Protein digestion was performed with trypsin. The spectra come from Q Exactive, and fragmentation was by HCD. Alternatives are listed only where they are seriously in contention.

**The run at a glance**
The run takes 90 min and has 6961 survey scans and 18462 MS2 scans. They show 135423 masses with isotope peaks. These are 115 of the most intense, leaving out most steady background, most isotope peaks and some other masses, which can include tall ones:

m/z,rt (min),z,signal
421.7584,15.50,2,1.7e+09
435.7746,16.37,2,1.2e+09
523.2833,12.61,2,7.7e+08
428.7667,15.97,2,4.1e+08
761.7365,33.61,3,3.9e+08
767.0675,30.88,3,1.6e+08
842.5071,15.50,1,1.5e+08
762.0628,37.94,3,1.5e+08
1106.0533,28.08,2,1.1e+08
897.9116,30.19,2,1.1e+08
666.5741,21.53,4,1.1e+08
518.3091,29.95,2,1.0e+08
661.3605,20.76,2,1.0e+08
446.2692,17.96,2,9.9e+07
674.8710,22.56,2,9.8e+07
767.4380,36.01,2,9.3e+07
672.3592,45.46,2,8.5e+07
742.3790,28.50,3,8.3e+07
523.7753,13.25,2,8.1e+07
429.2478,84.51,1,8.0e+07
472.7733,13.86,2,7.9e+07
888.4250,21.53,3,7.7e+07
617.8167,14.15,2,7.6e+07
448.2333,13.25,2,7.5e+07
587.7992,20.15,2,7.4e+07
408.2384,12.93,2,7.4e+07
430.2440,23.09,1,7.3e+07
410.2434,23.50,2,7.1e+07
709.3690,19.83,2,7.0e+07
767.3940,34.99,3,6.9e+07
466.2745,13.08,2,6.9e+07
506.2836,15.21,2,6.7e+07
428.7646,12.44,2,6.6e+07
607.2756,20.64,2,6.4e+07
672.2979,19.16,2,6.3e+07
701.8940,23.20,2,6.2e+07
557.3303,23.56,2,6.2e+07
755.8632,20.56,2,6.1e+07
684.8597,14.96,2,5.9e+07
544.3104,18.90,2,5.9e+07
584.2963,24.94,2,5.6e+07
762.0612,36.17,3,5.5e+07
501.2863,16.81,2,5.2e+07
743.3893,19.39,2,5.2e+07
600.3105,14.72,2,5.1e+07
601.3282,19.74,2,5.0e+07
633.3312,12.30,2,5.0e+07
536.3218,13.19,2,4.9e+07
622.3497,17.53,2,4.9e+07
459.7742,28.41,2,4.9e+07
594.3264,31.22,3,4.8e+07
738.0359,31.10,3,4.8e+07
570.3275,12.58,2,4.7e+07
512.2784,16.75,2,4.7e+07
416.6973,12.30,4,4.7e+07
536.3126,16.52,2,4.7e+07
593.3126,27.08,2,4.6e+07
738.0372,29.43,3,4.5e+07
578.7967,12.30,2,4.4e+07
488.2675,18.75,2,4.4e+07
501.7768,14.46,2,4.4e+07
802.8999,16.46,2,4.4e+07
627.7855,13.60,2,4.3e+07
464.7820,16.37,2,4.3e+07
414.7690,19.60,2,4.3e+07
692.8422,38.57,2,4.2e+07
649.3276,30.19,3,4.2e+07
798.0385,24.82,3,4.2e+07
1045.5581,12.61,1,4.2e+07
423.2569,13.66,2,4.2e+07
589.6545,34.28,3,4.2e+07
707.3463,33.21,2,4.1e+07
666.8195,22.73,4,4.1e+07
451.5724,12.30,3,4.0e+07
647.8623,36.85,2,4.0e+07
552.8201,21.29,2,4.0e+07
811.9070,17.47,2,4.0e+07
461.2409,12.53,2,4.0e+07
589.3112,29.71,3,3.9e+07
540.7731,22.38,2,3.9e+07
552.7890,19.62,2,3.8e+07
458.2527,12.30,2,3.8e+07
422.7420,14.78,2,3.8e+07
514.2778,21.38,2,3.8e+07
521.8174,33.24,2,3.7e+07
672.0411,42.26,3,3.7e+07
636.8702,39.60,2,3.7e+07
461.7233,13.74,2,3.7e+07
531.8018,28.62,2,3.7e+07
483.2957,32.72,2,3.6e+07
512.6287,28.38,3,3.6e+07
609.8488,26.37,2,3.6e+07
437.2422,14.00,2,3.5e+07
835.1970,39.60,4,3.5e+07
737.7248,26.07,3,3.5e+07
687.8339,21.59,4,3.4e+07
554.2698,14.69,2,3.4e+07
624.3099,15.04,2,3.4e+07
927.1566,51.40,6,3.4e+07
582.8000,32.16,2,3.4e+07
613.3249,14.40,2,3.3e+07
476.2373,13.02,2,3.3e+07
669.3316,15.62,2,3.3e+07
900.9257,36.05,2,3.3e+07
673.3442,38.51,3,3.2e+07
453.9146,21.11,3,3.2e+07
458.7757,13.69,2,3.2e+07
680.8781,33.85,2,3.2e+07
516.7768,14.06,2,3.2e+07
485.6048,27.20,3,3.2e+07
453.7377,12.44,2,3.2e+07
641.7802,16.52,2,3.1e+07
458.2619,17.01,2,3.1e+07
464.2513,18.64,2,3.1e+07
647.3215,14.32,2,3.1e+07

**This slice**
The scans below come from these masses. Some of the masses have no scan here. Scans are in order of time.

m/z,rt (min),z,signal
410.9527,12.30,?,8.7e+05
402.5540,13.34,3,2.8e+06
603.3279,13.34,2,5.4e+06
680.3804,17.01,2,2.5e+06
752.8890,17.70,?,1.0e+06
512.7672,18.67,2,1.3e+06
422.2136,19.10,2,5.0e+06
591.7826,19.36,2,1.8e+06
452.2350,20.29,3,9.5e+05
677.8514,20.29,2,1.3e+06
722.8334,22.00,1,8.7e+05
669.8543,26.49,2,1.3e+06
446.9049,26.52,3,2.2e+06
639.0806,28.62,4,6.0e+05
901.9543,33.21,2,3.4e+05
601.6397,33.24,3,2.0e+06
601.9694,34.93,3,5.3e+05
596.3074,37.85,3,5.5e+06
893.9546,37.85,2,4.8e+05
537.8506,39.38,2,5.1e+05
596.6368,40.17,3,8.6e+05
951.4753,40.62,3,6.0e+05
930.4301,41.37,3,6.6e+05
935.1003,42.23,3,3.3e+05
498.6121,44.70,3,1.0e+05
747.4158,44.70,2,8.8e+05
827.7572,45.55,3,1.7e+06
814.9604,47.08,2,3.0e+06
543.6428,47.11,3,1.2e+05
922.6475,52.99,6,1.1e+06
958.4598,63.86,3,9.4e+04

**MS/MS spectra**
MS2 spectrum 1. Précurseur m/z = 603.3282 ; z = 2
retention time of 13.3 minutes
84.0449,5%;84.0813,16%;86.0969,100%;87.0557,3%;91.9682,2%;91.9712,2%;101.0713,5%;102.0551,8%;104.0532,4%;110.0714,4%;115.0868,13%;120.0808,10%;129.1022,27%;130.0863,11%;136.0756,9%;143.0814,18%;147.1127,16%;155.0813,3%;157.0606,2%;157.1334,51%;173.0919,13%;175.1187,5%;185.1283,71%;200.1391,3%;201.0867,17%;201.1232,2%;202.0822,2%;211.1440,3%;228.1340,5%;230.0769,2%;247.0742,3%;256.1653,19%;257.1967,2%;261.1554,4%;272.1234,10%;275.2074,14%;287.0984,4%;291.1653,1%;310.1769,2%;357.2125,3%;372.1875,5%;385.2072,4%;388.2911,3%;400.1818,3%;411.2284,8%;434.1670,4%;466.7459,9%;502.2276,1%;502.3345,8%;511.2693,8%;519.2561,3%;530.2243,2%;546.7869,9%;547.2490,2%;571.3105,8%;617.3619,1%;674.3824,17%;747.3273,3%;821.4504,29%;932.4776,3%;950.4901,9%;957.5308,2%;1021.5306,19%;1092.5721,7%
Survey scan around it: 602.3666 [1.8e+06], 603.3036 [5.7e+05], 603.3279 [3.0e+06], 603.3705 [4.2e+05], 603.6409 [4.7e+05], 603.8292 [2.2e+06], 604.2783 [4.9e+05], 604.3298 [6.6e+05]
Candidate: IAAEFGDNIKK
Probability correct: 99%
Fragment annotation: 86.0969 (imm L/I), 185.1283 (b2), 157.1334 (a2), 821.4504 (y7), 129.1022 (y1-H2O), 1021.5306 (y9), 256.1653 (b3), 143.0814 (internal-AA), 201.0867 (internal-AE), 674.3824 (y6), 147.1127 (y1), 84.0813 (imm K-NH3), 275.2074 (y2), 115.0868 (internal-AA-CO), 173.0919 (internal-AE-CO), 130.0863 (y1-NH3), 120.0808 (imm F), 272.1234 (internal-AAE), 466.7459 (y8-H2O^2), 950.4901 (y8), 546.7869 (y10^2), 411.2284 (y7^2), 502.3345 (y4), 102.0551 (imm E), 511.2693 (y9^2), 1092.5721 (y10), 84.0449 (imm E-H2O), 228.1340 (internal-NI), 287.0984 (internal-GDN), 385.2072 (b4), 434.1670 (internal-FGDN), 932.4776 (y8-H2O), 87.0557 (imm N), 388.2911 (y3), 400.1818 (internal-GDNI), 200.1391 (internal-NI-CO), 357.2125 (a4), 230.0769 (internal-DN), 257.1967 (y2-H2O), 202.0822 (internal-DN-CO), 617.3619 (y5)

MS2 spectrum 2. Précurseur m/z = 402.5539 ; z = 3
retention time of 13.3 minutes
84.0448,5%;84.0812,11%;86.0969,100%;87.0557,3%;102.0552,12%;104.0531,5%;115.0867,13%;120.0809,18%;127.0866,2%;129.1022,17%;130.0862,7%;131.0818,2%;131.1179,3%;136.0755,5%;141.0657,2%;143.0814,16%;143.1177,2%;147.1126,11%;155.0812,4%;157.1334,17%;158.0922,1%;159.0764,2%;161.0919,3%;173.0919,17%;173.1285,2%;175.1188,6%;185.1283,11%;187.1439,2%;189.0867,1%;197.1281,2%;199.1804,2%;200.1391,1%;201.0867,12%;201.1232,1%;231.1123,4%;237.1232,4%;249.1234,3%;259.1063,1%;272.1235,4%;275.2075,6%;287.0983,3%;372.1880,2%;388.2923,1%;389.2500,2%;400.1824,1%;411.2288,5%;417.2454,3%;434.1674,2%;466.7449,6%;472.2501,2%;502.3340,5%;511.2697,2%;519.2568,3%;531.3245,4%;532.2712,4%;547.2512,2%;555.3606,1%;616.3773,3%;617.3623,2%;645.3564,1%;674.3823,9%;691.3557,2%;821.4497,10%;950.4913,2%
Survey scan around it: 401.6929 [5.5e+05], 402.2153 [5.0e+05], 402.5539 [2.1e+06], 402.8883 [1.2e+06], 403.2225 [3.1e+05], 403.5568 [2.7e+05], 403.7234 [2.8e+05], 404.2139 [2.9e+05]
Same neutral mass as scan 1, at another charge and at about the same time. The peaks in common include scan 1's y3, y4, y5, y6, y7, y7^2, y8 and y9^2.
Candidate: IAAEFGDNIKK
Probability correct: 90%
Fragment annotation: 86.0969 (imm L/I), 120.0809 (imm F), 157.1334 (a2), 173.0919 (internal-AE-CO), 129.1022 (y1-H2O), 143.0814 (internal-AA), 115.0867 (internal-AA-CO), 102.0552 (imm E), 201.0867 (internal-AE), 84.0812 (imm K-NH3), 147.1126 (y1), 185.1283 (b2), 821.4497 (y7), 674.3823 (y6), 130.0862 (y1-NH3), 466.7449 (y8-H2O^2), 275.2075 (y2), 84.0448 (imm E-H2O), 502.3340 (y4), 411.2288 (y7^2), 272.1235 (internal-AAE), 532.2712 (b5), 87.0557 (imm N), 287.0983 (internal-GDN), 617.3623 (y5), 950.4913 (y8), 511.2697 (y9^2), 434.1674 (internal-FGDN), 400.1824 (internal-GDNI), 388.2923 (y3)

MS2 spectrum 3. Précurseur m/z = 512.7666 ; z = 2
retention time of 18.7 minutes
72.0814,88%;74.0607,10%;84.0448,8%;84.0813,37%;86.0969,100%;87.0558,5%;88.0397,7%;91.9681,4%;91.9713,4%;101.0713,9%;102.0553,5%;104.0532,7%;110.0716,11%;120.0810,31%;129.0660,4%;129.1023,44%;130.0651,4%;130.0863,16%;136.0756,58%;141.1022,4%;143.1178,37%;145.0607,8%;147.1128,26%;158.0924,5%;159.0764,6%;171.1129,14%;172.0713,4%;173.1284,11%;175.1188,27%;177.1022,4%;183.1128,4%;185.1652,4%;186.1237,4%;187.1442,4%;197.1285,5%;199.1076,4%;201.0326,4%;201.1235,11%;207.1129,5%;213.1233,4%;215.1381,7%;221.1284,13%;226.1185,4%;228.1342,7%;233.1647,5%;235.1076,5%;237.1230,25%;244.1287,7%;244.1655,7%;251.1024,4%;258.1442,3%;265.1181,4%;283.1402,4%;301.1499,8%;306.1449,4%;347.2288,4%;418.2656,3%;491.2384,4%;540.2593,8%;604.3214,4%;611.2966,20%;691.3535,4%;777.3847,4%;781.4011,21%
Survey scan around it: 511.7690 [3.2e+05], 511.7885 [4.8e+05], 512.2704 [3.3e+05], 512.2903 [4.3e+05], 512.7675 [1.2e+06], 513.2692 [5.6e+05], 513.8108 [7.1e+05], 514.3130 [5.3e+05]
Candidate: SGVGIAYAMR
Probability correct: 85%
Other possibilities: another sequence or form 15%
Fragment annotation: 86.0969 (imm L/I), 72.0814 (imm V), 136.0756 (imm Y), 143.1178 (internal-GI-CO), 175.1188 (y1), 781.4011 (y7), 611.2966 (y5), 171.1129 (internal-GI), 540.2593 (y4), 301.1499 (b4), 145.0607 (b2), 244.1287 (b3), 104.0532 (imm M), 235.1076 (internal-AY), 207.1129 (internal-AY-CO), 158.0924 (y1-NH3), 283.1402 (b4-H2O), 226.1185 (b3-H2O), 306.1449 (internal-AYA)

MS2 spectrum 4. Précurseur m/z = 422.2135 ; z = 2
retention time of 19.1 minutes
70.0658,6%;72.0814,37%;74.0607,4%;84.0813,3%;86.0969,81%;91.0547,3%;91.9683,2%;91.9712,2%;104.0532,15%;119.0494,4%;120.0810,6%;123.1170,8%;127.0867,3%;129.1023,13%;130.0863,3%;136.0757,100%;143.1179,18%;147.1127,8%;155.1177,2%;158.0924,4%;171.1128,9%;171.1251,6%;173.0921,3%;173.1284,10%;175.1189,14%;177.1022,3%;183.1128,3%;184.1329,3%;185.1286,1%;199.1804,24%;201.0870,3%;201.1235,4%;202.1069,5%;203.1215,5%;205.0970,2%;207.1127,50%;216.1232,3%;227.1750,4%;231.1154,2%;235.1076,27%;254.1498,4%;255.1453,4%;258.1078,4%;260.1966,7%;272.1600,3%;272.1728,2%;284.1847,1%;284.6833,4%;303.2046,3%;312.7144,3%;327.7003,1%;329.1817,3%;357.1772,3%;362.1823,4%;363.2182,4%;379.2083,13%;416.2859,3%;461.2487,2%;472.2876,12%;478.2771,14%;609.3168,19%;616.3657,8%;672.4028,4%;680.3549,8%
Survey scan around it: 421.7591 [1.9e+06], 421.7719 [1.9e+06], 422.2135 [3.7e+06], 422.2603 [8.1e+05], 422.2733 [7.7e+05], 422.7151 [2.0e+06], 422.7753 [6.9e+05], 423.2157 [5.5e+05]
Candidate: YAMVGFR
Probability correct: 99%
Fragment annotation: 136.0757 (imm Y), 207.1127 (a2), 72.0814 (imm V), 235.1076 (b2), 609.3168 (y5), 104.0532 (imm M), 478.2771 (y4), 175.1189 (y1), 379.2083 (y3), 680.3549 (y6), 120.0810 (imm F), 203.1215 (internal-MV-CO), 158.0924 (y1-NH3), 362.1823 (y3-NH3), 177.1022 (internal-GF-CO), 231.1154 (internal-MV), 461.2487 (y4-NH3), 205.0970 (internal-GF)

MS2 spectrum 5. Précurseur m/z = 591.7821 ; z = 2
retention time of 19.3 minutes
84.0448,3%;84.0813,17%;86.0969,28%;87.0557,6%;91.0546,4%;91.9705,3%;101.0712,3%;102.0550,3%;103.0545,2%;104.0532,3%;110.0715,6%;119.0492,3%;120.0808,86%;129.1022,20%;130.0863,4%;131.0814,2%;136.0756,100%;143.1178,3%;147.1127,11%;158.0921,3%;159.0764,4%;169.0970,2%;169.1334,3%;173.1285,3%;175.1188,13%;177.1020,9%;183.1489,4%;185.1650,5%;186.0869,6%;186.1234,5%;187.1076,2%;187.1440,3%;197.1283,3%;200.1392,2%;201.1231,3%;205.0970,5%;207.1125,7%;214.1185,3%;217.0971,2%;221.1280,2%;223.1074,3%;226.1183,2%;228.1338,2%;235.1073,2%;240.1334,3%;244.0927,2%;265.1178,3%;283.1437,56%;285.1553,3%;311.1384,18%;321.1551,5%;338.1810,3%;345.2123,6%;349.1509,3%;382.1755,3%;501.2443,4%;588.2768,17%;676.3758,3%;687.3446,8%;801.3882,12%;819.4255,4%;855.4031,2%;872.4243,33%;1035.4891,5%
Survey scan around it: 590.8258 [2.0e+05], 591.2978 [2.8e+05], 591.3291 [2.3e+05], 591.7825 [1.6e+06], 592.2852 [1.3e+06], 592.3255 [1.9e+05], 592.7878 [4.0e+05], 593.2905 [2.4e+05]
Candidate: FYANVSYYR
Probability correct: 99%
Fragment annotation: 136.0756 (imm Y), 120.0808 (imm F), 283.1437 (a2), 872.4243 (y7), 311.1384 (b2), 588.2768 (y4), 175.1188 (y1), 801.3882 (y6), 687.3446 (y5), 207.1125 (internal-YA-CO), 87.0557 (imm N), 186.0869 (internal-AN), 321.1551 (y2-NH3), 1035.4891 (y8), 186.1234 (internal-NV-CO), 501.2443 (y3), 214.1185 (internal-NV), 338.1810 (y2), 158.0921 (y1-NH3), 382.1755 (b3), 285.1553 (internal-ANV), 349.1509 (internal-YAN), 235.1073 (internal-YA), 187.1076 (internal-VS), 169.0970 (internal-VS-H2O), 855.4031 (y7-NH3)

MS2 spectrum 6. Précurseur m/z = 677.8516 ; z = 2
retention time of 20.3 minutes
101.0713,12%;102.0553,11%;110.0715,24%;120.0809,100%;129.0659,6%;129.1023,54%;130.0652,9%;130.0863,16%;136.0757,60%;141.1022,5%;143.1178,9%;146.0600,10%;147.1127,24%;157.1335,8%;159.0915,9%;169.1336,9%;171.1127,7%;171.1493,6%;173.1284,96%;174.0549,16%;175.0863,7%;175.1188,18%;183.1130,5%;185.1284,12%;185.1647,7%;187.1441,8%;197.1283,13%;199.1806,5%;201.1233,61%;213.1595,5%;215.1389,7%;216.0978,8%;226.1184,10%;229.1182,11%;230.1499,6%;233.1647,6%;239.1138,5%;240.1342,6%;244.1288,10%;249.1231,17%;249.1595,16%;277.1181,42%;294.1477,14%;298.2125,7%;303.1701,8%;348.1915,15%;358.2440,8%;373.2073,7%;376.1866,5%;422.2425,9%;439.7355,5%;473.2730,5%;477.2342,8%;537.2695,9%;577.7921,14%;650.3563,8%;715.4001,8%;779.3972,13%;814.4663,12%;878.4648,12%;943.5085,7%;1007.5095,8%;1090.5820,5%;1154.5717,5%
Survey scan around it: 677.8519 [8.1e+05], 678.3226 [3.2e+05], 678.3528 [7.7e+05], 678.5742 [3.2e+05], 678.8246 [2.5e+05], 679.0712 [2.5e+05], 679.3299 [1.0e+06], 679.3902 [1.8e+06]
Candidate: SLFEVEIDKM[+15.9949]K
Probability correct: 99%
Fragment annotation: 120.0809 (imm F), 173.1284 (a2), 201.1233 (b2), 129.1023 (y1-H2O), 277.1181 (y2-NH3), 147.1127 (y1), 130.0863 (y1-NH3), 348.1915 (b3), 294.1477 (y2), 577.7921 (y9^2), 779.3972 (y6), 878.4648 (y7), 814.4663 (y7-CH4SO), 102.0553 (imm E), 229.1182 (internal-EV), 244.1288 (internal-DK), 422.2425 (y3), 537.2695 (y4), 358.2440 (y3-CH4SO), 715.4001 (y6-CH4SO), 477.2342 (b4), 1007.5095 (y8), 650.3563 (y5), 943.5085 (y8-CH4SO), 230.1499 (y2-CH4SO), 439.7355 (y7^2), 183.1130 (b2-H2O), 473.2730 (y4-CH4SO), 1090.5820 (y9-CH4SO), 376.1866 (internal-FEV), 1154.5717 (y9)

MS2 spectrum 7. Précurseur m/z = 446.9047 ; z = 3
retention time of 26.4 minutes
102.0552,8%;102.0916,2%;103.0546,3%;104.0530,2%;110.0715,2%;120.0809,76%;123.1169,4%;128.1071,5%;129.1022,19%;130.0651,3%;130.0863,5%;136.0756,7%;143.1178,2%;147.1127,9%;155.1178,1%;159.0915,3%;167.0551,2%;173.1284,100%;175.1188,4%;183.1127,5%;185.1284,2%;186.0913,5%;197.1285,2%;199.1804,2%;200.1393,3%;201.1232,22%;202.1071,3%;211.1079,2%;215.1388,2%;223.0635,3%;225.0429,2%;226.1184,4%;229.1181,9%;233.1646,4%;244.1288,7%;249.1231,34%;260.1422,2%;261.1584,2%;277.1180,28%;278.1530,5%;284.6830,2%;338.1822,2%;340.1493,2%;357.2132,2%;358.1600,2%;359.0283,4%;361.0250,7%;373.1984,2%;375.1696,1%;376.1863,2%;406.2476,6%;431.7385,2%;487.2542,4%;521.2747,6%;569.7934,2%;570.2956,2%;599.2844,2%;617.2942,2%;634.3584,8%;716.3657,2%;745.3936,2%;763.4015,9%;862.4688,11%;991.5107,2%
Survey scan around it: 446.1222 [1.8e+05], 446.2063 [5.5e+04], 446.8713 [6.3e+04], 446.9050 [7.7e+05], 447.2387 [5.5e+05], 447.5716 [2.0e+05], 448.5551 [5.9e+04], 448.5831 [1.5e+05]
Relative to scan 6, this peptide measures about 16.00 Da lighter. Recurring here: scan 6's b2 and y1. Shifted by that mass: scan 6's y2 to 278.1530, y3 to 406.2476, y4 to 521.2747, y5 to 634.3584, y6 to 763.4015.
Candidate: SLFEVEIDKMK
Probability correct: 99%
Fragment annotation: 173.1284 (a2), 120.0809 (imm F), 249.1231 (internal-FE-CO), 277.1180 (internal-FE), 201.1232 (b2), 129.1022 (y1-H2O), 862.4688 (y7), 763.4015 (y6), 229.1181 (internal-EV), 147.1127 (y1), 102.0552 (imm E), 634.3584 (y5), 244.1288 (internal-DK), 406.2476 (y3), 521.2747 (y4), 130.0863 (y1-NH3), 278.1530 (y2), 183.1127 (b2-H2O), 487.2542 (y8-H2O^2), 233.1646 (internal-LF-CO), 357.2132 (internal-IDK), 211.1079 (internal-EV-H2O), 745.3936 (y6-H2O), 991.5107 (y8), 260.1422 (y2-H2O), 358.1600 (internal-EVE), 570.2956 (y9^2 13C), 340.1493 (internal-EVE-H2O), 431.7385 (y7^2), 376.1863 (internal-FEV), 104.0530 (imm M), 569.7934 (y9^2), 373.1984 (y6-H2O^2), 261.1584 (internal-LF), 375.1696 (internal-DKM)

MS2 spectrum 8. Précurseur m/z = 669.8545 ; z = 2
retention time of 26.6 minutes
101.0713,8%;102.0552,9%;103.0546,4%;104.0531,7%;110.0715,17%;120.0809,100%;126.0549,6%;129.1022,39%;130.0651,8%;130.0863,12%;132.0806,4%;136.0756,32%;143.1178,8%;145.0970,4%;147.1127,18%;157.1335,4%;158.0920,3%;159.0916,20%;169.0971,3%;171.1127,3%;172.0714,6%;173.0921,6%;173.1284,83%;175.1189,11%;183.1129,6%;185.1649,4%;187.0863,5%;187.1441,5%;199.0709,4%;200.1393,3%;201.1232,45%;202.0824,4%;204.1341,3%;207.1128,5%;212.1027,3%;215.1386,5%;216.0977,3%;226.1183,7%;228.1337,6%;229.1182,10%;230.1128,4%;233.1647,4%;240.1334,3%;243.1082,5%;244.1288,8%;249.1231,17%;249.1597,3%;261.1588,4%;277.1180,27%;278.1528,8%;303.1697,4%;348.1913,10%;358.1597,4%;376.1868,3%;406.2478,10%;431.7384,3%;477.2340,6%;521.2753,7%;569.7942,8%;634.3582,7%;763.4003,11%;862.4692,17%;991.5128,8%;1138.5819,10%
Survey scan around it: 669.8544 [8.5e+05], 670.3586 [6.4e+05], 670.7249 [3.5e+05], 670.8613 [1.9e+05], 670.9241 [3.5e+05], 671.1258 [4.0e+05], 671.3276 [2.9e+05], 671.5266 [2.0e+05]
Same neutral mass as scan 7, at another charge and at about the same time. The peaks in common include scan 7's y3, y4, y5, y6, y7, y7^2, y8 and y9^2.
Candidate: SLFEVEIDKMK
Probability correct: 99%
Fragment annotation: 120.0809 (imm F), 173.1284 (a2), 201.1232 (b2), 129.1022 (y1-H2O), 277.1180 (internal-FE), 147.1127 (y1), 249.1231 (internal-FE-CO), 862.4692 (y7), 130.0863 (y1-NH3), 763.4003 (y6), 406.2478 (y3), 229.1182 (internal-EV), 1138.5819 (y9), 348.1913 (b3), 102.0552 (imm E), 569.7942 (y9^2), 244.1288 (internal-DK), 991.5128 (y8), 278.1528 (y2), 521.2753 (y4), 634.3582 (y5), 104.0531 (imm M), 183.1129 (b2-H2O), 477.2340 (b4), 358.1597 (internal-EVE), 261.1588 (internal-LF), 233.1647 (internal-LF-CO), 376.1868 (internal-FEV), 431.7384 (y7^2)

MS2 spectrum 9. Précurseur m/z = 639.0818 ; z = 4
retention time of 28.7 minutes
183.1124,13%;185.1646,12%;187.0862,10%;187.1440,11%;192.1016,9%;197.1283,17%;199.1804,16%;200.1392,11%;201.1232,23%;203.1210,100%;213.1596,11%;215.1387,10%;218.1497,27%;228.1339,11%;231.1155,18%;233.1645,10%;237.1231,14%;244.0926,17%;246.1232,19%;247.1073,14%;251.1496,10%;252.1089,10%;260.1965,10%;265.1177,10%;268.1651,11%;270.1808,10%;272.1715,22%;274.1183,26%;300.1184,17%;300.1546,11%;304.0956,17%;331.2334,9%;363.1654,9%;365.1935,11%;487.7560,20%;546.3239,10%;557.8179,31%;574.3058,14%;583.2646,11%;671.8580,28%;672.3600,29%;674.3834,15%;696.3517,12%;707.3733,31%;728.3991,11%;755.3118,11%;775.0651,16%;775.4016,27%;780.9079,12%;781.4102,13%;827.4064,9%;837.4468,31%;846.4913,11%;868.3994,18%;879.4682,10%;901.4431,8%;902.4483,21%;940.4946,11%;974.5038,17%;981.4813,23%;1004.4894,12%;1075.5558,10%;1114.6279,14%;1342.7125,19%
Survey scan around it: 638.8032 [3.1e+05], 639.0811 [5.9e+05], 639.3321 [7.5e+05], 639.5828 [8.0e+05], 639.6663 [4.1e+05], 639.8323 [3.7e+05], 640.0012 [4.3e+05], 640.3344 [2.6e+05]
Candidate: VMGDLSMNHIIPVATHYQSQLAK
Probability correct: 90%
Fragment annotation: 203.1210 (a2), 837.4468 (y7), 672.3600 (y12^2 13C), 671.8580 (y12^2), 218.1497 (y2), 775.4016 (y21^3 13C), 201.1232 (y2-NH3), 487.7560 (y8^2), 1342.7125 (y12), 231.1155 (b2), 304.0956 (internal-MGD), 974.5038 (y8), 775.0651 (y21^3), 674.3834 (y6), 1004.4894 (b18^2), 200.1392 (y2-H2O), 365.1935 (internal-NHI), 268.1651 (internal-PVA), 728.3991 (y13^2), 546.3239 (y5), 1075.5558 (y9), 331.2334 (y3)

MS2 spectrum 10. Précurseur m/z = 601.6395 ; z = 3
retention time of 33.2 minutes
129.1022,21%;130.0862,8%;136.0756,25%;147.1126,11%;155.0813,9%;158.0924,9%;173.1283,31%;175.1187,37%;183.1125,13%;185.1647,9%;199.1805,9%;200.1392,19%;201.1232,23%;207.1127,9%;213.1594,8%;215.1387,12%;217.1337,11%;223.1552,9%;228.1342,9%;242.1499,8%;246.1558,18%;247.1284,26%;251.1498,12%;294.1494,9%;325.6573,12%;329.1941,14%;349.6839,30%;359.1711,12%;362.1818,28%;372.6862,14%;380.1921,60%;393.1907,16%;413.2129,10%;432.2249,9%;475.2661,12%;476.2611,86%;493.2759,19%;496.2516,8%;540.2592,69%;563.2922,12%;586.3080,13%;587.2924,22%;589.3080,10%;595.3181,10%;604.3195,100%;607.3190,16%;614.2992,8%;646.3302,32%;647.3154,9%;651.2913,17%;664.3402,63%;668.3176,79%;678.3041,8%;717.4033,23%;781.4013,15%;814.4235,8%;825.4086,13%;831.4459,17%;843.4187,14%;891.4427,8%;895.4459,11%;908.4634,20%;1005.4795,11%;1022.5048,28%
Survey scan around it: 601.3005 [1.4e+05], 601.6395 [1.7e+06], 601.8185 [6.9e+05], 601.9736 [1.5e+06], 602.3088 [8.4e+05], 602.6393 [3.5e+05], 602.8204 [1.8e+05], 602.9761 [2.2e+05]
Candidate: ELHINGPFNIQFM[+15.9949]AR
Probability correct: 99%
Fragment annotation: 604.3195 (y5-CH4SO), 476.2611 (y4-CH4SO), 668.3176 (y5), 540.2592 (y4), 664.3402 (b6), 380.1921 (b3), 175.1187 (y1), 646.3302 (b6-H2O), 362.1818 (b3-H2O), 1022.5048 (b9), 717.4033 (y6-CH4SO), 908.4634 (b8), 200.1392 (internal-IN-CO), 493.2759 (b4), 246.1558 (y2), 831.4459 (y7-CH4SO), 651.2913 (y5-NH3), 607.3190 (b5), 393.1907 (y3), 781.4013 (y6), 329.1941 (y3-CH4SO), 372.6862 (b7-NH3^2), 215.1387 (a2), 251.1498 (internal-LH), 475.2661 (b4-H2O), 359.1711 (internal-PFN), 1005.4795 (b9-NH3), 895.4459 (y7), 589.3080 (b5-H2O), 228.1342 (internal-IN), 155.0813 (internal-GP), 647.3154 (b6-NH3), 223.1552 (internal-LH-CO), 158.0924 (y1-NH3), 242.1499 (internal-IQ), 891.4427 (b8-NH3)

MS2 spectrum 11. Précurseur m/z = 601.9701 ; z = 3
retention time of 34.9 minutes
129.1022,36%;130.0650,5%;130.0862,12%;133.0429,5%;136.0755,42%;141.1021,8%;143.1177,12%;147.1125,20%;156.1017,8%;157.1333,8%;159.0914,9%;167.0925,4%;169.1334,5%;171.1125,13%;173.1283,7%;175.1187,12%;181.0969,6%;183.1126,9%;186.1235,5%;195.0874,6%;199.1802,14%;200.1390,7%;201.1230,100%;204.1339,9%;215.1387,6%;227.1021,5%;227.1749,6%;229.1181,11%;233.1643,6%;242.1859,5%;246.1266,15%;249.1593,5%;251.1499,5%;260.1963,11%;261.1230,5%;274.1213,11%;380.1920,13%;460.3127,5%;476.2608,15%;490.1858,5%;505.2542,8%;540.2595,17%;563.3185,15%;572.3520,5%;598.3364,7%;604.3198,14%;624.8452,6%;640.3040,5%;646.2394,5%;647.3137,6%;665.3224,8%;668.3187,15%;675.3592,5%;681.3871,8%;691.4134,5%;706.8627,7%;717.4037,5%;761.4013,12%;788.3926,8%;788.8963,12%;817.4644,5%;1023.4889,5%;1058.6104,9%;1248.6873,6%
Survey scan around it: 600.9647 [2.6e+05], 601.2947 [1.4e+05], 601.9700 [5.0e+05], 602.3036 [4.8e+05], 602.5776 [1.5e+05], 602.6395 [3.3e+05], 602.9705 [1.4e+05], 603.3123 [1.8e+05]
Compared with scan 10, the neutral mass is about 0.99 Da heavier. The peaks in common include that scan's b3, y1, y4 and y5. Moved by the same mass: scan 10's b6 to 665.3224, b9 to 1023.4889.
Candidate: ELHIN[+0.9840]GPFNIQFM[+15.9949]AR
Probability correct: 75%
Other possibilities: another sequence or form 25%
Fragment annotation: 540.2595 (y4), 668.3187 (y5), 476.2608 (y4-CH4SO), 604.3198 (y5-CH4SO), 380.1920 (b3), 175.1187 (y1), 665.3224 (b6), 215.1387 (a2), 647.3137 (b6-H2O), 1023.4889 (b9), 717.4037 (y6-CH4SO)

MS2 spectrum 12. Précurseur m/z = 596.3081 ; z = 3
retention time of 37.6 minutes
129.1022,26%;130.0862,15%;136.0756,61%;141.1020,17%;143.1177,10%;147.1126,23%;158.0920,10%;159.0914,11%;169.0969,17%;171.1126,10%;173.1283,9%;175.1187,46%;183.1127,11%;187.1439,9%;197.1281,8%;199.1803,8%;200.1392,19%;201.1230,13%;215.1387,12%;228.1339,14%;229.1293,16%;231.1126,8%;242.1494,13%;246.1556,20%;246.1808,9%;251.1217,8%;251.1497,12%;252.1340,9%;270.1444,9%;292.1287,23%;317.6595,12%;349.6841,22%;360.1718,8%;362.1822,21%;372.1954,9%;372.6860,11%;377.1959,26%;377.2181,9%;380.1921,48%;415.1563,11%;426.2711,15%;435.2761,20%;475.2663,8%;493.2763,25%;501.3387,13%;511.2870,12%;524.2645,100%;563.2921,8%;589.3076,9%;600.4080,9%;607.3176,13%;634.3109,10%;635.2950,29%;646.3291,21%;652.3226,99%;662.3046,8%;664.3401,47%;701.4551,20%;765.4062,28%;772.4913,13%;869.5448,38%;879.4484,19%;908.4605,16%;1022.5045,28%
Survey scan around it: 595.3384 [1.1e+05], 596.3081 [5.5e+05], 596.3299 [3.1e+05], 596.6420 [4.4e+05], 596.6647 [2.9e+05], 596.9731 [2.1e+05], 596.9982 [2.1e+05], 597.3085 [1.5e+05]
Compared with scan 10, the neutral mass is about 15.99 Da lighter. The peaks in common include scan 10's b3, b4, b5, b6, b8, b9, y1 and y2. Shifted by that mass: scan 10's y3 to 377.1959, y4 to 524.2645, y5 to 652.3226, y6 to 765.4062, y7 to 879.4484.
Candidate: ELHINGPFNIQFMAR
Probability correct: 99%
Fragment annotation: 524.2645 (y4), 652.3226 (y5), 380.1921 (b3), 664.3401 (b6), 175.1187 (y1), 635.2950 (y5-NH3), 765.4062 (y6), 1022.5045 (b9), 377.1959 (y3), 493.2763 (b4), 646.3291 (b6-H2O), 362.1822 (b3-H2O), 246.1556 (y2), 200.1392 (internal-IN-CO), 879.4484 (y7), 908.4605 (b8), 229.1293 (y2-NH3), 228.1339 (internal-IN), 242.1494 (internal-IQ), 607.3176 (b5), 251.1497 (internal-LH), 215.1387 (a2), 372.6860 (b7-NH3^2), 158.0920 (y1-NH3), 589.3076 (b5-H2O), 372.1954 (b7-H2O^2), 360.1718 (y3-NH3), 475.2663 (b4-H2O)

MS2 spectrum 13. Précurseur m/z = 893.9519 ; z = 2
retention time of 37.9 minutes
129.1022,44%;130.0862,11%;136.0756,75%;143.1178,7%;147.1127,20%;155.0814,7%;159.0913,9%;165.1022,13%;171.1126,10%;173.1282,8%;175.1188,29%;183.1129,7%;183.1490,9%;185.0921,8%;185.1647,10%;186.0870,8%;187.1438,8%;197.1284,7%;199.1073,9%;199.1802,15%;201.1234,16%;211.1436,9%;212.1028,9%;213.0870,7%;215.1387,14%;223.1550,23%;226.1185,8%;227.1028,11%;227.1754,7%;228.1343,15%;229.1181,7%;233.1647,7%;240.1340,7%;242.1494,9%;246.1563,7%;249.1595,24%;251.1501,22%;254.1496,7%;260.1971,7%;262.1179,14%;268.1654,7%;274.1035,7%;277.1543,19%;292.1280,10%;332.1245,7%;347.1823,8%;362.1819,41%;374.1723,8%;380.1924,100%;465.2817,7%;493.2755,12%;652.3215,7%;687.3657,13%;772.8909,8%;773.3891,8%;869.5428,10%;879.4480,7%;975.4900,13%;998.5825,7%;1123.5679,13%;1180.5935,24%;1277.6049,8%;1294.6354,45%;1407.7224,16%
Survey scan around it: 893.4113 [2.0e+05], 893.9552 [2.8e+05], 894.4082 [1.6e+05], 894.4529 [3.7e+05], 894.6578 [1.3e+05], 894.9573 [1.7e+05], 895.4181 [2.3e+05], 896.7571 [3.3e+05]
The same neutral mass as scan 12, at another charge and at about the same time. Recurring here: that scan's b3, b4, y1, y2, y5 and y7.
Candidate: ELHINGPFNIQFMAR
Probability correct: 90%
Fragment annotation: 380.1924 (b3), 1294.6354 (y11), 362.1819 (b3-H2O), 175.1188 (y1), 1180.5935 (y10), 1407.7224 (y12), 215.1387 (a2), 1123.5679 (y9), 493.2755 (b4), 773.3891 (y13^2 13C), 772.8909 (y13^2), 1277.6049 (y11-NH3), 652.3215 (y5), 879.4480 (y7), 465.2817 (a4), 246.1563 (y2)

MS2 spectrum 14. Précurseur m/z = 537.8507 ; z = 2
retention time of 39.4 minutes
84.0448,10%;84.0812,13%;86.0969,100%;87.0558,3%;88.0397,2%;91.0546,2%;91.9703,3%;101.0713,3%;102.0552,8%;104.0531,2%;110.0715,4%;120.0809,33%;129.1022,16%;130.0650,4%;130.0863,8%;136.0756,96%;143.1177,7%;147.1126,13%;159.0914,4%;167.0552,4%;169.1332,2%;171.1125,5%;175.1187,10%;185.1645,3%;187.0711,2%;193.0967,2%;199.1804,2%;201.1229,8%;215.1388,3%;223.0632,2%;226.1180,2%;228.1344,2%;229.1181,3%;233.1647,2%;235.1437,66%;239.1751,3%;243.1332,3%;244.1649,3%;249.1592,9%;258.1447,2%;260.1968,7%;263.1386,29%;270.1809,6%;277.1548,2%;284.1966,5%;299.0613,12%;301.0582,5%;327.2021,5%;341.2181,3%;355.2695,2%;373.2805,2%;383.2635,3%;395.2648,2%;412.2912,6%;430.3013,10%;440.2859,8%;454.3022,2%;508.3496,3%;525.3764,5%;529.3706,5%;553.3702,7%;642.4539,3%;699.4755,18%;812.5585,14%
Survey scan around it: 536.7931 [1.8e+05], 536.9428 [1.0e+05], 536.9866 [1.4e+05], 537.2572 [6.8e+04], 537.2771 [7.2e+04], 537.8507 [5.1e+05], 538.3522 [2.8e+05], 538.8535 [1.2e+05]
Candidate: VYIGLVGLIK
Probability correct: 99%
Fragment annotation: 86.0969 (imm L/I), 136.0756 (imm Y), 235.1437 (a2), 263.1386 (b2), 699.4755 (y7), 129.1022 (y1-H2O), 812.5585 (y8), 147.1126 (y1), 84.0812 (imm K-NH3), 430.3013 (y4), 249.1592 (internal-YI-CO), 130.0863 (y1-NH3), 260.1968 (y2), 143.1177 (internal-IG-CO), 412.2912 (y4-H2O), 270.1809 (internal-GLV), 529.3706 (y5), 171.1125 (internal-IG), 327.2021 (internal-GLVG), 284.1966 (internal-IGL), 383.2635 (internal-IGLV), 642.4539 (y6), 373.2805 (y3), 277.1548 (internal-YI), 355.2695 (y3-H2O)

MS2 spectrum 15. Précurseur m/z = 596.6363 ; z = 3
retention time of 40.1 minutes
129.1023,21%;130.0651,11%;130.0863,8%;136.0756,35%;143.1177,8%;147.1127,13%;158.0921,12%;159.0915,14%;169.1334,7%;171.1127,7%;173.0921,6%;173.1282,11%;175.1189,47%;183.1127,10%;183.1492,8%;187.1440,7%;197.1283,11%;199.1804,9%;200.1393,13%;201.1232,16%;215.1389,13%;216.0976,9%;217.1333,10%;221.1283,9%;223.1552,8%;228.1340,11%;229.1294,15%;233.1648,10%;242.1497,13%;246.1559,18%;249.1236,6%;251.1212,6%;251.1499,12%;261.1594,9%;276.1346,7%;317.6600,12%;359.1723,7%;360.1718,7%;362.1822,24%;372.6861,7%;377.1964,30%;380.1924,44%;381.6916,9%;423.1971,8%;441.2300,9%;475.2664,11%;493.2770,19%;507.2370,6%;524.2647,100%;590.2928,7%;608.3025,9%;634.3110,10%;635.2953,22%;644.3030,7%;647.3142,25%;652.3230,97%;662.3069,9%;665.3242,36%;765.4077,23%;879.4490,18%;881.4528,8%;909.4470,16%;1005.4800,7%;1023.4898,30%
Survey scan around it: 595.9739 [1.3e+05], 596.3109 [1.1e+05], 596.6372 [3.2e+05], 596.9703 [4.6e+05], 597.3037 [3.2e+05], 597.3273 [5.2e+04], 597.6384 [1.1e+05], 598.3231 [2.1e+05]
Compared with scan 12, this peptide measures about 0.98 Da heavier. The peaks in common include scan 12's b4, y1, y2, y3, y4, y5, y6 and y7. Moved by the same mass: that scan's b5 to 608.3025, b6 to 665.3242, b8 to 909.4470, b9 to 1023.4898.
Candidate: ELHIN[+0.9840]GPFNIQFMAR
Probability correct: 99%
Fragment annotation: 524.2647 (y4), 652.3230 (y5), 175.1189 (y1), 380.1924 (b3), 665.3242 (b6), 377.1964 (y3), 1023.4898 (b9), 647.3142 (b6-H2O), 362.1822 (b3-H2O), 765.4077 (y6), 635.2953 (y5-NH3), 493.2770 (b4), 879.4490 (y7), 246.1559 (y2), 909.4470 (b8), 229.1294 (y2-NH3), 200.1393 (internal-NI-CO), 215.1389 (a2), 242.1497 (internal-IQ), 158.0921 (y1-NH3), 251.1499 (internal-LH), 475.2664 (b4-H2O), 228.1340 (internal-NI), 608.3025 (b5), 381.6916 (b7^2), 881.4528 (a8), 423.1971 (internal-HIN[+0.9840]G), 223.1552 (internal-LH-CO), 1005.4800 (b9-H2O), 360.1718 (y3-NH3), 372.6861 (b7-H2O^2), 359.1723 (internal-PFN), 590.2928 (b5-H2O), 276.1346 (internal-QF), 507.2370 (y4-NH3)

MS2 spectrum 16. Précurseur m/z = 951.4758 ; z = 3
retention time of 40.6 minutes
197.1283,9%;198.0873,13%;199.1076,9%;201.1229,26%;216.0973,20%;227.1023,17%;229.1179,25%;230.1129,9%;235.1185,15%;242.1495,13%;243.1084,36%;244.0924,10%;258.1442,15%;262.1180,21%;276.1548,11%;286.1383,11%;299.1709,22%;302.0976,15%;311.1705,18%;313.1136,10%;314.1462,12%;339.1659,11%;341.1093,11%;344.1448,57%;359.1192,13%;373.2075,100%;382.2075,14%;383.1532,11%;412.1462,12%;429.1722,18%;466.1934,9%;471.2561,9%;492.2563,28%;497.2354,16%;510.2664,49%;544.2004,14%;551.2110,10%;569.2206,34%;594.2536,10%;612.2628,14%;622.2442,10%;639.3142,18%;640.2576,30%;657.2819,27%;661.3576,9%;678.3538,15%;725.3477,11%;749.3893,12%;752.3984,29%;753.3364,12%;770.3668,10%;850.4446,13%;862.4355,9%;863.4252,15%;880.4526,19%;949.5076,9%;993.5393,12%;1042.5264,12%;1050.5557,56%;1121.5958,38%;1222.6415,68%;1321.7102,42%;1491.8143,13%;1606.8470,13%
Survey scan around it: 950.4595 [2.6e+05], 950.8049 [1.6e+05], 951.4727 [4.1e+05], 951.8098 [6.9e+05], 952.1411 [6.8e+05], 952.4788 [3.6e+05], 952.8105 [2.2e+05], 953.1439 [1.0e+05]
Candidate: LDDAGNALFNTNN[+0.9840]GIVTAGLQIEHPEK
Probability correct: 90%
Fragment annotation: 373.2075 (y3), 1222.6415 (y11), 344.1448 (b3), 1050.5557 (y9), 510.2664 (y4), 1321.7102 (y12), 1121.5958 (y10), 243.1084 (internal-AGN), 569.2206 (b6-NH3), 640.2576 (b7-NH3), 752.3984 (y6), 492.2563 (y4-H2O), 657.2819 (b7), 201.1229 (a2), 229.1179 (b2), 299.1709 (internal-NAL), 262.1180 (internal-FN), 216.0973 (internal-NT), 880.4526 (y7), 639.3142 (y5), 227.1023 (internal-PE), 863.4252 (y7-NH3), 258.1442 (y2-H2O), 235.1185 (internal-HP), 302.0976 (internal-DDA), 198.0873 (internal-NT-H2O), 1491.8143 (y14), 1606.8470 (y15), 359.1192 (internal-DDAG), 242.1495 (internal-LQ), 993.5393 (y8), 753.3364 (b8-NH3), 314.1462 (internal-AGNA), 286.1383 (internal-N[+0.9840]GI), 276.1548 (y2), 244.0924 (internal-DAG), 770.3668 (b8), 661.3576 (y12^2), 230.1129 (internal-TAG), 862.4355 (y7-H2O), 199.1076 (internal-PE-CO)

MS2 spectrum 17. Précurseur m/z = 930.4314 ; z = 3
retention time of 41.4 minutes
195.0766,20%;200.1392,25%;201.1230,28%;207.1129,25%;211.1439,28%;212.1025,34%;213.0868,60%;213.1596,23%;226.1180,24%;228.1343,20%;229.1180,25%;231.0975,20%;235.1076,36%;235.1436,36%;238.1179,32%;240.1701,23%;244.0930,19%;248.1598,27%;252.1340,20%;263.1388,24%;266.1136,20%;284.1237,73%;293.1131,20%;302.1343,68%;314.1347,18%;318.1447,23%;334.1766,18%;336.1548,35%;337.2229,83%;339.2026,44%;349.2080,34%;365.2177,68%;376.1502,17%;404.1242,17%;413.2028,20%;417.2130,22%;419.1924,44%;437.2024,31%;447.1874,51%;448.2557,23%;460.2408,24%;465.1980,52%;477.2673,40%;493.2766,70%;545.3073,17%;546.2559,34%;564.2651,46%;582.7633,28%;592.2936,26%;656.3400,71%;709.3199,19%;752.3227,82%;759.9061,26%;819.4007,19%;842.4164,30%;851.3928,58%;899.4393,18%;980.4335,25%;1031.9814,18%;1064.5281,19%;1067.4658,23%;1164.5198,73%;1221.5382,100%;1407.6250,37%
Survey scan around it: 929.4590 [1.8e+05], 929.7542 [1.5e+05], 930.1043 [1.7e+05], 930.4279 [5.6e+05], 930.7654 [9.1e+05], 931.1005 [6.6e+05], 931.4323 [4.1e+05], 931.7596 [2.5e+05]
Candidate: ETAYVYPGPIQYWGPSEVC[+57.0215]DQTTK
Probability correct: 99%
Fragment annotation: 1221.5382 (y11), 752.3227 (y6), 284.1237 (b3-H2O), 1164.5198 (y10), 656.3400 (internal-PGPIQY), 493.2766 (internal-PGPIQ), 365.2177 (internal-PGPI), 302.1343 (b3), 213.0868 (b2-H2O), 851.3928 (y7), 465.1980 (b4), 447.1874 (b4-H2O), 564.2651 (b5), 339.2026 (internal-PIQ), 477.2673 (y4), 1407.6250 (y12), 235.1436 (internal-YV-CO), 235.1076 (internal-AY), 336.1548 (internal-TAY), 546.2559 (b5-H2O), 349.2080 (y3), 437.2024 (a4), 211.1439 (internal-PI), 582.7633 (y10^2), 201.1230 (internal-EV-CO), 248.1598 (y2), 592.2936 (y5), 980.4335 (y8), 229.1180 (internal-EV), 207.1129 (internal-AY-CO), 263.1388 (internal-YV), 460.2408 (y4-NH3), 1067.4658 (y9), 318.1447 (internal-YPG), 417.2130 (internal-VYPG), 231.0975 (b2), 413.2028 (internal-PSEV), 252.1340 (internal-PGP), 709.3199 (b6-H2O), 244.0930 (internal-DQ), 1031.9814 (y18^2), 314.1347 (internal-PSE), 334.1766 (internal-AYV), 404.1242 (internal-C[+57.0215]DQ)

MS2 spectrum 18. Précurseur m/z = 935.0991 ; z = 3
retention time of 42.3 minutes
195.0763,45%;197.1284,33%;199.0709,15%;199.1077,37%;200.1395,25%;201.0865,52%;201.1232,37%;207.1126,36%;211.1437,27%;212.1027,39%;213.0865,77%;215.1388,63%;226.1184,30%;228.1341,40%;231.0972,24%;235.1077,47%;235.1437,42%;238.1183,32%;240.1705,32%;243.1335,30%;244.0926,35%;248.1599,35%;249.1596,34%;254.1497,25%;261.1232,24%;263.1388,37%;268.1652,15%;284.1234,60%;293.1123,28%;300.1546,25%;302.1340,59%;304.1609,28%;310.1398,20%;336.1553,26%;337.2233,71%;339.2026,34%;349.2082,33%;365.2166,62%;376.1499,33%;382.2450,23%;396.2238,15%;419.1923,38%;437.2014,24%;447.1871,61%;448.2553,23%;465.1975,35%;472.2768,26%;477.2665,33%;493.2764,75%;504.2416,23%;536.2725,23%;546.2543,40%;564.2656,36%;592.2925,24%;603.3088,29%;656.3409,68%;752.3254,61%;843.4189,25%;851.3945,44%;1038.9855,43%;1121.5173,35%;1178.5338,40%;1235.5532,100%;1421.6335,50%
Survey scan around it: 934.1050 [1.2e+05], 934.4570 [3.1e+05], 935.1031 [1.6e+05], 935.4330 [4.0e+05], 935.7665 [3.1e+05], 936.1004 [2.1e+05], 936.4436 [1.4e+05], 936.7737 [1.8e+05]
Against scan 17, the neutral mass is about 14.00 Da heavier. The peaks in common include that scan's b4, b5, y2, y3, y4, y5, y6 and y7. Moved by the same mass, divided by the ion's charge: scan 17's y10 to 1178.5338, y11 to 1235.5532, y12 to 1421.6335, y18^2 to 1038.9855.
Candidate: ETAYVYPGPIQYWGPSE[+14.0157]VC[+57.0215]DQTTK
Probability correct: 85%
Other possibilities: another sequence or form 15%
Fragment annotation: 1235.5532 (y11), 213.0865 (b2-H2O), 493.2764 (internal-PGPIQ), 656.3409 (internal-PGPIQY), 365.2166 (internal-PGPI), 752.3254 (y6), 447.1871 (b4-H2O), 284.1234 (b3-H2O), 302.1340 (b3), 1421.6335 (y12), 851.3945 (y7), 1038.9855 (y18^2), 546.2543 (b5-H2O), 1178.5338 (y10), 564.2656 (b5), 248.1599 (y2), 465.1975 (b4), 339.2026 (internal-PIQ), 477.2665 (y4), 349.2082 (y3), 336.1553 (internal-TAY), 592.2925 (y5), 437.2014 (a4), 231.0972 (b2), 536.2725 (a5), 268.1652 (internal-GPI), 396.2238 (internal-GPIQ)

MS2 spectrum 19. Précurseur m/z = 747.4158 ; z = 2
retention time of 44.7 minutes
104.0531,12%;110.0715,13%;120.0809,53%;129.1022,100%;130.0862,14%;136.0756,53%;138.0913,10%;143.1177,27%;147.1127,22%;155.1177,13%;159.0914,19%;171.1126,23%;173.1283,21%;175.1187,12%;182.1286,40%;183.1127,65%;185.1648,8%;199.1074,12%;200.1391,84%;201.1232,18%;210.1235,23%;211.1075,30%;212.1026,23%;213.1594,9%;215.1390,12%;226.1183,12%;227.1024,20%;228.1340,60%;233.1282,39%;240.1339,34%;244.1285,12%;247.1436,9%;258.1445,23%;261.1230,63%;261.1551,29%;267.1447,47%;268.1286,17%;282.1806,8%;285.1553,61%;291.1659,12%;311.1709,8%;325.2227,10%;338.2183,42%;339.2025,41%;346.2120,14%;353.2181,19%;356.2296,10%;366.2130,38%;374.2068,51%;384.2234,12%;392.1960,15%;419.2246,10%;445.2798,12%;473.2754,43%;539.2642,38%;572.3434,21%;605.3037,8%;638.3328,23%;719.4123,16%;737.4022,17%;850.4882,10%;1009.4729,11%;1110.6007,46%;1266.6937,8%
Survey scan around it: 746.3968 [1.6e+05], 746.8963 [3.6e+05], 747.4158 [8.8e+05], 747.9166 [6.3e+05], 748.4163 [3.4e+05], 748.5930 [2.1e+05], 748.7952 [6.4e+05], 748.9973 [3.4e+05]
Candidate: QVGVPYIVVFMNK
Probability correct: 99%
Fragment annotation: 129.1022 (y1-H2O), 200.1391 (a2), 261.1230 (internal-PY), 285.1553 (b3), 228.1340 (b2), 120.0809 (imm F), 136.0756 (imm Y), 374.2068 (internal-PYI), 267.1447 (b3-H2O), 1110.6007 (y9), 473.2754 (internal-VPYI), 233.1282 (internal-PY-CO), 366.2130 (b4-H2O), 539.2642 (y4), 211.1075 (b2-NH3), 261.1551 (y2), 210.1235 (b2-H2O), 638.3328 (y5), 147.1127 (y1), 572.3434 (internal-PYIVV), 353.2181 (internal-VGVP), 268.1286 (b3-NH3), 737.4022 (y6), 719.4123 (internal-PYIVVF), 392.1960 (y3), 130.0862 (y1-NH3), 346.2120 (internal-VVF), 384.2234 (b4), 244.1285 (y2-NH3), 104.0531 (imm M), 356.2296 (a4), 850.4882 (y7), 213.1594 (internal-IV), 247.1436 (internal-VF), 185.1648 (internal-IV-CO), 1266.6937 (y11)

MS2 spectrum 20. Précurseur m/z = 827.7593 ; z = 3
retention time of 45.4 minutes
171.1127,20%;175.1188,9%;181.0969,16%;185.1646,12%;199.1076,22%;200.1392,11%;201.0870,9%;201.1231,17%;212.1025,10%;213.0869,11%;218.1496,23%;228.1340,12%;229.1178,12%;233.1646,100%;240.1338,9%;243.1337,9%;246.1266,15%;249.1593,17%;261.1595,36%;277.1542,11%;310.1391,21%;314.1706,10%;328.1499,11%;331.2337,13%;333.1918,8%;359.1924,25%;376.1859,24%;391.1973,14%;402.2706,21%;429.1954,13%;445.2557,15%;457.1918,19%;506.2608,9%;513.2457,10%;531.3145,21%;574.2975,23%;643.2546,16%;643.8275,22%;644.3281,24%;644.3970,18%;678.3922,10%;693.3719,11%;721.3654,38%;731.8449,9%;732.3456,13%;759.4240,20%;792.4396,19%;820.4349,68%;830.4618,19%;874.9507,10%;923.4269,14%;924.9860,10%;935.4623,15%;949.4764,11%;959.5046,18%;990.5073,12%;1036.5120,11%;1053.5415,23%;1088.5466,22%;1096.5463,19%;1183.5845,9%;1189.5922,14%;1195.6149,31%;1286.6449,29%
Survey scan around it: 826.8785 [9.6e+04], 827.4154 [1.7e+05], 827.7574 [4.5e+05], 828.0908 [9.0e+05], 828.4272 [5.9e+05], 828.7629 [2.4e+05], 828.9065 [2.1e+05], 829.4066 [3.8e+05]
Candidate: FLDPPLHEFVPTEEADIEKLAA
Probability correct: 99%
Fragment annotation: 233.1646 (a2), 820.4349 (b7), 721.3654 (internal-PPLHEF), 261.1595 (b2), 1195.6149 (b10), 1286.6449 (y12), 644.3281 (y12^2 13C), 376.1859 (b3), 1053.5415 (y19^2), 574.2975 (internal-PPLHE), 643.8275 (y12^2), 1088.5466 (y10), 199.1076 (internal-PT), 531.3145 (y5), 402.2706 (y4), 310.1391 (internal-DPP), 171.1127 (internal-PT-CO), 759.4240 (y7), 792.4396 (a7), 1096.5463 (b9), 457.1918 (internal-PTEE), 830.4618 (y8), 644.3970 (y6), 959.5046 (y9), 201.1231 (internal-LD-CO), 181.0969 (internal-PT-H2O), 643.2546 (internal-PTEEAD), 445.2557 (internal-PPLH), 1189.5922 (y11), 429.1954 (internal-EADI), 229.1178 (internal-LD), 328.1499 (internal-PTE), 213.0869 (internal-DP), 949.4764 (b8), 513.2457 (internal-HEFV), 201.0870 (internal-EA), 243.1337 (internal-IE)

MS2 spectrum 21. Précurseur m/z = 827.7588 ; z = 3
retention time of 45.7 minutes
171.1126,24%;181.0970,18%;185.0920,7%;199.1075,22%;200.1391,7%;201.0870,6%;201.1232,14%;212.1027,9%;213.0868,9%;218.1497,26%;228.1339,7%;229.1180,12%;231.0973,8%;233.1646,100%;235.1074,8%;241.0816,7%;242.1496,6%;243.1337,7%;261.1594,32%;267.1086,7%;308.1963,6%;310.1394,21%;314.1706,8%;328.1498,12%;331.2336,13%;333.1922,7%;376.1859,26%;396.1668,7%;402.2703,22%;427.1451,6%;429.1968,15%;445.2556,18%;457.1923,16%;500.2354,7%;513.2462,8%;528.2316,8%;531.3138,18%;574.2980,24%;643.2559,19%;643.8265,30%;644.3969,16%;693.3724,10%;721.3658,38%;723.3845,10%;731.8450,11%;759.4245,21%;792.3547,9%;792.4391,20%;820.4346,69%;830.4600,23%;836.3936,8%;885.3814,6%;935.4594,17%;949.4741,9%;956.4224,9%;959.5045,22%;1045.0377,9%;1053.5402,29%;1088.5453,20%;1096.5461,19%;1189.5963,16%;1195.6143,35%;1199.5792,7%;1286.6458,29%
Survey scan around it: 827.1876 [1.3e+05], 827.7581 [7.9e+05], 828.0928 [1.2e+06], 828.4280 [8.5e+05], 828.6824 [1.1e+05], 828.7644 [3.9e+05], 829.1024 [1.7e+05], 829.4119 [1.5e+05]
The same precursor as scan 20 and at about the same time. Recurring here: that scan's y7, y8, y9, y10, y11, y12, y12^2 and y19^2.
Candidate: FLDPPLHEFVPTEEADIEKLAA
Probability correct: 99%
Fragment annotation: 233.1646 (a2), 820.4346 (b7), 721.3658 (internal-PPLHEF), 1195.6143 (b10), 261.1594 (b2), 643.8265 (y12^2), 1286.6458 (y12), 1053.5402 (y19^2), 376.1859 (b3), 171.1126 (internal-PT-CO), 574.2980 (internal-PPLHE), 830.4600 (y8), 959.5045 (y9), 402.2703 (y4), 199.1075 (internal-PT), 310.1394 (internal-DPP), 759.4245 (y7), 792.4391 (a7), 1088.5453 (y10), 643.2559 (internal-PTEEAD), 1096.5461 (b9), 531.3138 (y5), 181.0970 (internal-PT-H2O), 445.2556 (internal-PPLH), 644.3969 (y6), 1189.5963 (y11), 457.1923 (internal-PTEE), 429.1968 (internal-EADI), 201.1232 (internal-LD-CO), 229.1180 (internal-LD), 328.1498 (internal-PTE), 723.3845 (internal-PLHEFV), 213.0868 (internal-DP), 949.4741 (b8), 513.2462 (internal-HEFV), 528.2316 (internal-PTEEA), 231.0973 (internal-TE), 185.0920 (internal-DP-CO), 267.1086 (internal-HE), 243.1337 (internal-IE), 201.0870 (internal-EA), 308.1963 (internal-PPL)

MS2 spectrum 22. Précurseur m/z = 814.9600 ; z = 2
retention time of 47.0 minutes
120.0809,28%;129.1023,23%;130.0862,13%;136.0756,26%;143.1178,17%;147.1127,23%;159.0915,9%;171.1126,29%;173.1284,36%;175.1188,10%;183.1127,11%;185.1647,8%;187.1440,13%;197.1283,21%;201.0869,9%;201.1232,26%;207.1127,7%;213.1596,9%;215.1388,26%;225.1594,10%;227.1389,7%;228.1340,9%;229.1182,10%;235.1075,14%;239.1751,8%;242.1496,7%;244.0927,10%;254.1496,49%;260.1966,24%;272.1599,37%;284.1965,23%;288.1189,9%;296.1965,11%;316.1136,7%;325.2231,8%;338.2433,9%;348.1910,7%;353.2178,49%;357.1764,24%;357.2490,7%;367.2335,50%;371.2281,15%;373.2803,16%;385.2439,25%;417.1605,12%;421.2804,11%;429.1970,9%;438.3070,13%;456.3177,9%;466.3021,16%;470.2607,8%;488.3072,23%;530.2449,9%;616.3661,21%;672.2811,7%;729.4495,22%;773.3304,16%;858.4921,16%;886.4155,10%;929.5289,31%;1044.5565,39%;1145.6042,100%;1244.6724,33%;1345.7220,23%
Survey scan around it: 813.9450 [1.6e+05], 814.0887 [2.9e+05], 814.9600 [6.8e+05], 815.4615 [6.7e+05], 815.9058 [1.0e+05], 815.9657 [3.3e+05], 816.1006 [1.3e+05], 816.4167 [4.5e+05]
Candidate: LGLTVTDAELQDILK
Probability correct: 99%
Fragment annotation: 1145.6042 (y10), 367.2335 (b4-H2O), 254.1496 (internal-GLT-H2O), 1044.5565 (y9), 272.1599 (internal-GLT), 173.1284 (internal-TV-CO), 1244.6724 (y11), 929.5289 (y8), 171.1126 (b2), 201.1232 (internal-TV), 215.1388 (internal-LT), 385.2439 (b4), 357.1764 (internal-LQD), 260.1966 (y2), 488.3072 (y4), 284.1965 (b3), 147.1127 (y1), 129.1023 (y1-H2O), 1345.7220 (y12), 729.4495 (y6), 197.1283 (internal-LT-H2O), 616.3661 (y5), 143.1178 (a2), 466.3021 (b5-H2O), 858.4921 (y7), 373.2803 (y3), 371.2281 (internal-GLTV), 130.0862 (y1-NH3), 187.1440 (internal-LT-CO), 417.1605 (internal-TDAE), 183.1127 (internal-TV-H2O), 244.0927 (internal-QD), 229.1182 (internal-DI), 201.0869 (internal-AE), 429.1970 (internal-DAEL), 288.1189 (internal-TDA), 470.2607 (internal-LQDI), 357.2490 (a4), 316.1136 (internal-DAE), 242.1496 (internal-LQ)

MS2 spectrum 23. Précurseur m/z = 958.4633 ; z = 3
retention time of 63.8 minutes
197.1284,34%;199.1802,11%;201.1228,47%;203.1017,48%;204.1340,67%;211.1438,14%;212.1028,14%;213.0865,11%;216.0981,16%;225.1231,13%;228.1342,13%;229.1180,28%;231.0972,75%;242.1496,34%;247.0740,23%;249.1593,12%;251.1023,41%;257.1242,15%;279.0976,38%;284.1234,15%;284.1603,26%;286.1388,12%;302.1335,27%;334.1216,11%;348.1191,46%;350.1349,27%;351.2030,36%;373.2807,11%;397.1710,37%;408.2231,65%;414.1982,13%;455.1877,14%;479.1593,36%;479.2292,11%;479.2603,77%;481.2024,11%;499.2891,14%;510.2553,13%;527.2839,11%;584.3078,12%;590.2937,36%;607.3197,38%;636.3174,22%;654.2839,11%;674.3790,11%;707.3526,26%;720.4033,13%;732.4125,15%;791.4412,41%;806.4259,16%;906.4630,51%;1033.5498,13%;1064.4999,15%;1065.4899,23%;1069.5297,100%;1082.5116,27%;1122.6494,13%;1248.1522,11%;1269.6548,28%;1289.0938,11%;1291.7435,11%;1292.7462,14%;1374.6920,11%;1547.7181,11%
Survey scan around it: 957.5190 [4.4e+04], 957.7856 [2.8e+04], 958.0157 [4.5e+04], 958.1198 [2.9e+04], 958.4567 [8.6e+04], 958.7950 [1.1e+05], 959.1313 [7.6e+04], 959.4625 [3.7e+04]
Candidate: QLDGLGPNGETIMDYSIYDAIQAGFGK
Probability correct: 99%
Fragment annotation: 1069.5297 (y10), 479.2603 (y5), 231.0972 (internal-ET), 204.1340 (y2), 408.2231 (y4), 906.4630 (y9), 203.1017 (internal-ET-CO), 201.1228 (internal-SI), 791.4412 (y8), 251.1023 (internal-YS), 279.0976 (internal-DY), 607.3197 (y6), 397.1710 (b4-NH3), 590.2937 (y6-NH3), 351.2030 (y3), 242.1496 (b2), 1269.6548 (y12), 229.1180 (internal-LD), 350.1349 (internal-YDA), 1082.5116 (b11), 1065.4899 (b11-NH3), 247.0740 (internal-MD), 1064.4999 (b11-H2O), 257.1242 (internal-QAG), 499.2891 (a5), 212.1028 (internal-PN), 720.4033 (y7), 225.1231 (b2-NH3), 228.1342 (internal-GLG), 510.2553 (b5-NH3), 414.1982 (b4), 584.3078 (b6), 286.1388 (internal-LDG), 527.2839 (b5), 213.0865 (internal-ET-H2O)

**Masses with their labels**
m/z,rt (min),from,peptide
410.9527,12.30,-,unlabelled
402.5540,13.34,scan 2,IAAEFGDNIKK
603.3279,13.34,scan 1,IAAEFGDNIKK
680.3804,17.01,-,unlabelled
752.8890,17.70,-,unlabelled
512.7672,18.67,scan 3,SGVGIAYAMR
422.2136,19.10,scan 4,YAMVGFR
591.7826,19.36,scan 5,FYANVSYYR
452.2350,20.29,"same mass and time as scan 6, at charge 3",SLFEVEIDKM[+15.9949]K
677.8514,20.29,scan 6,SLFEVEIDKM[+15.9949]K
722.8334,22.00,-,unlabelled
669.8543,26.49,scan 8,SLFEVEIDKMK
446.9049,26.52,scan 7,SLFEVEIDKMK
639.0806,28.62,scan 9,VMGDLSMNHIIPVATHYQSQLAK
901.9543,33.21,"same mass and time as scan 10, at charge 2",ELHINGPFNIQFM[+15.9949]AR
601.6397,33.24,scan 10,ELHINGPFNIQFM[+15.9949]AR
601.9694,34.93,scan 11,ELHIN[+0.9840]GPFNIQFM[+15.9949]AR (uncertain)
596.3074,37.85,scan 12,ELHINGPFNIQFMAR
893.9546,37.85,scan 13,ELHINGPFNIQFMAR
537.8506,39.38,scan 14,VYIGLVGLIK
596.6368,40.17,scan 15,ELHIN[+0.9840]GPFNIQFMAR
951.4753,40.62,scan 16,LDDAGNALFNTNN[+0.9840]GIVTAGLQIEHPEK
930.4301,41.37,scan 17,ETAYVYPGPIQYWGPSEVC[+57.0215]DQTTK
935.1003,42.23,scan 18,ETAYVYPGPIQYWGPSE[+14.0157]VC[+57.0215]DQTTK
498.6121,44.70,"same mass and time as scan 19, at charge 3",QVGVPYIVVFMNK
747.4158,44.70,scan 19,QVGVPYIVVFMNK
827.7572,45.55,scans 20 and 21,FLDPPLHEFVPTEEADIEKLAA
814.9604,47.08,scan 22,LGLTVTDAELQDILK
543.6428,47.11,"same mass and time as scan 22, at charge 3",LGLTVTDAELQDILK
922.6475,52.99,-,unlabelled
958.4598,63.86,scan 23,QLDGLGPNGETIMDYSIYDAIQAGFGK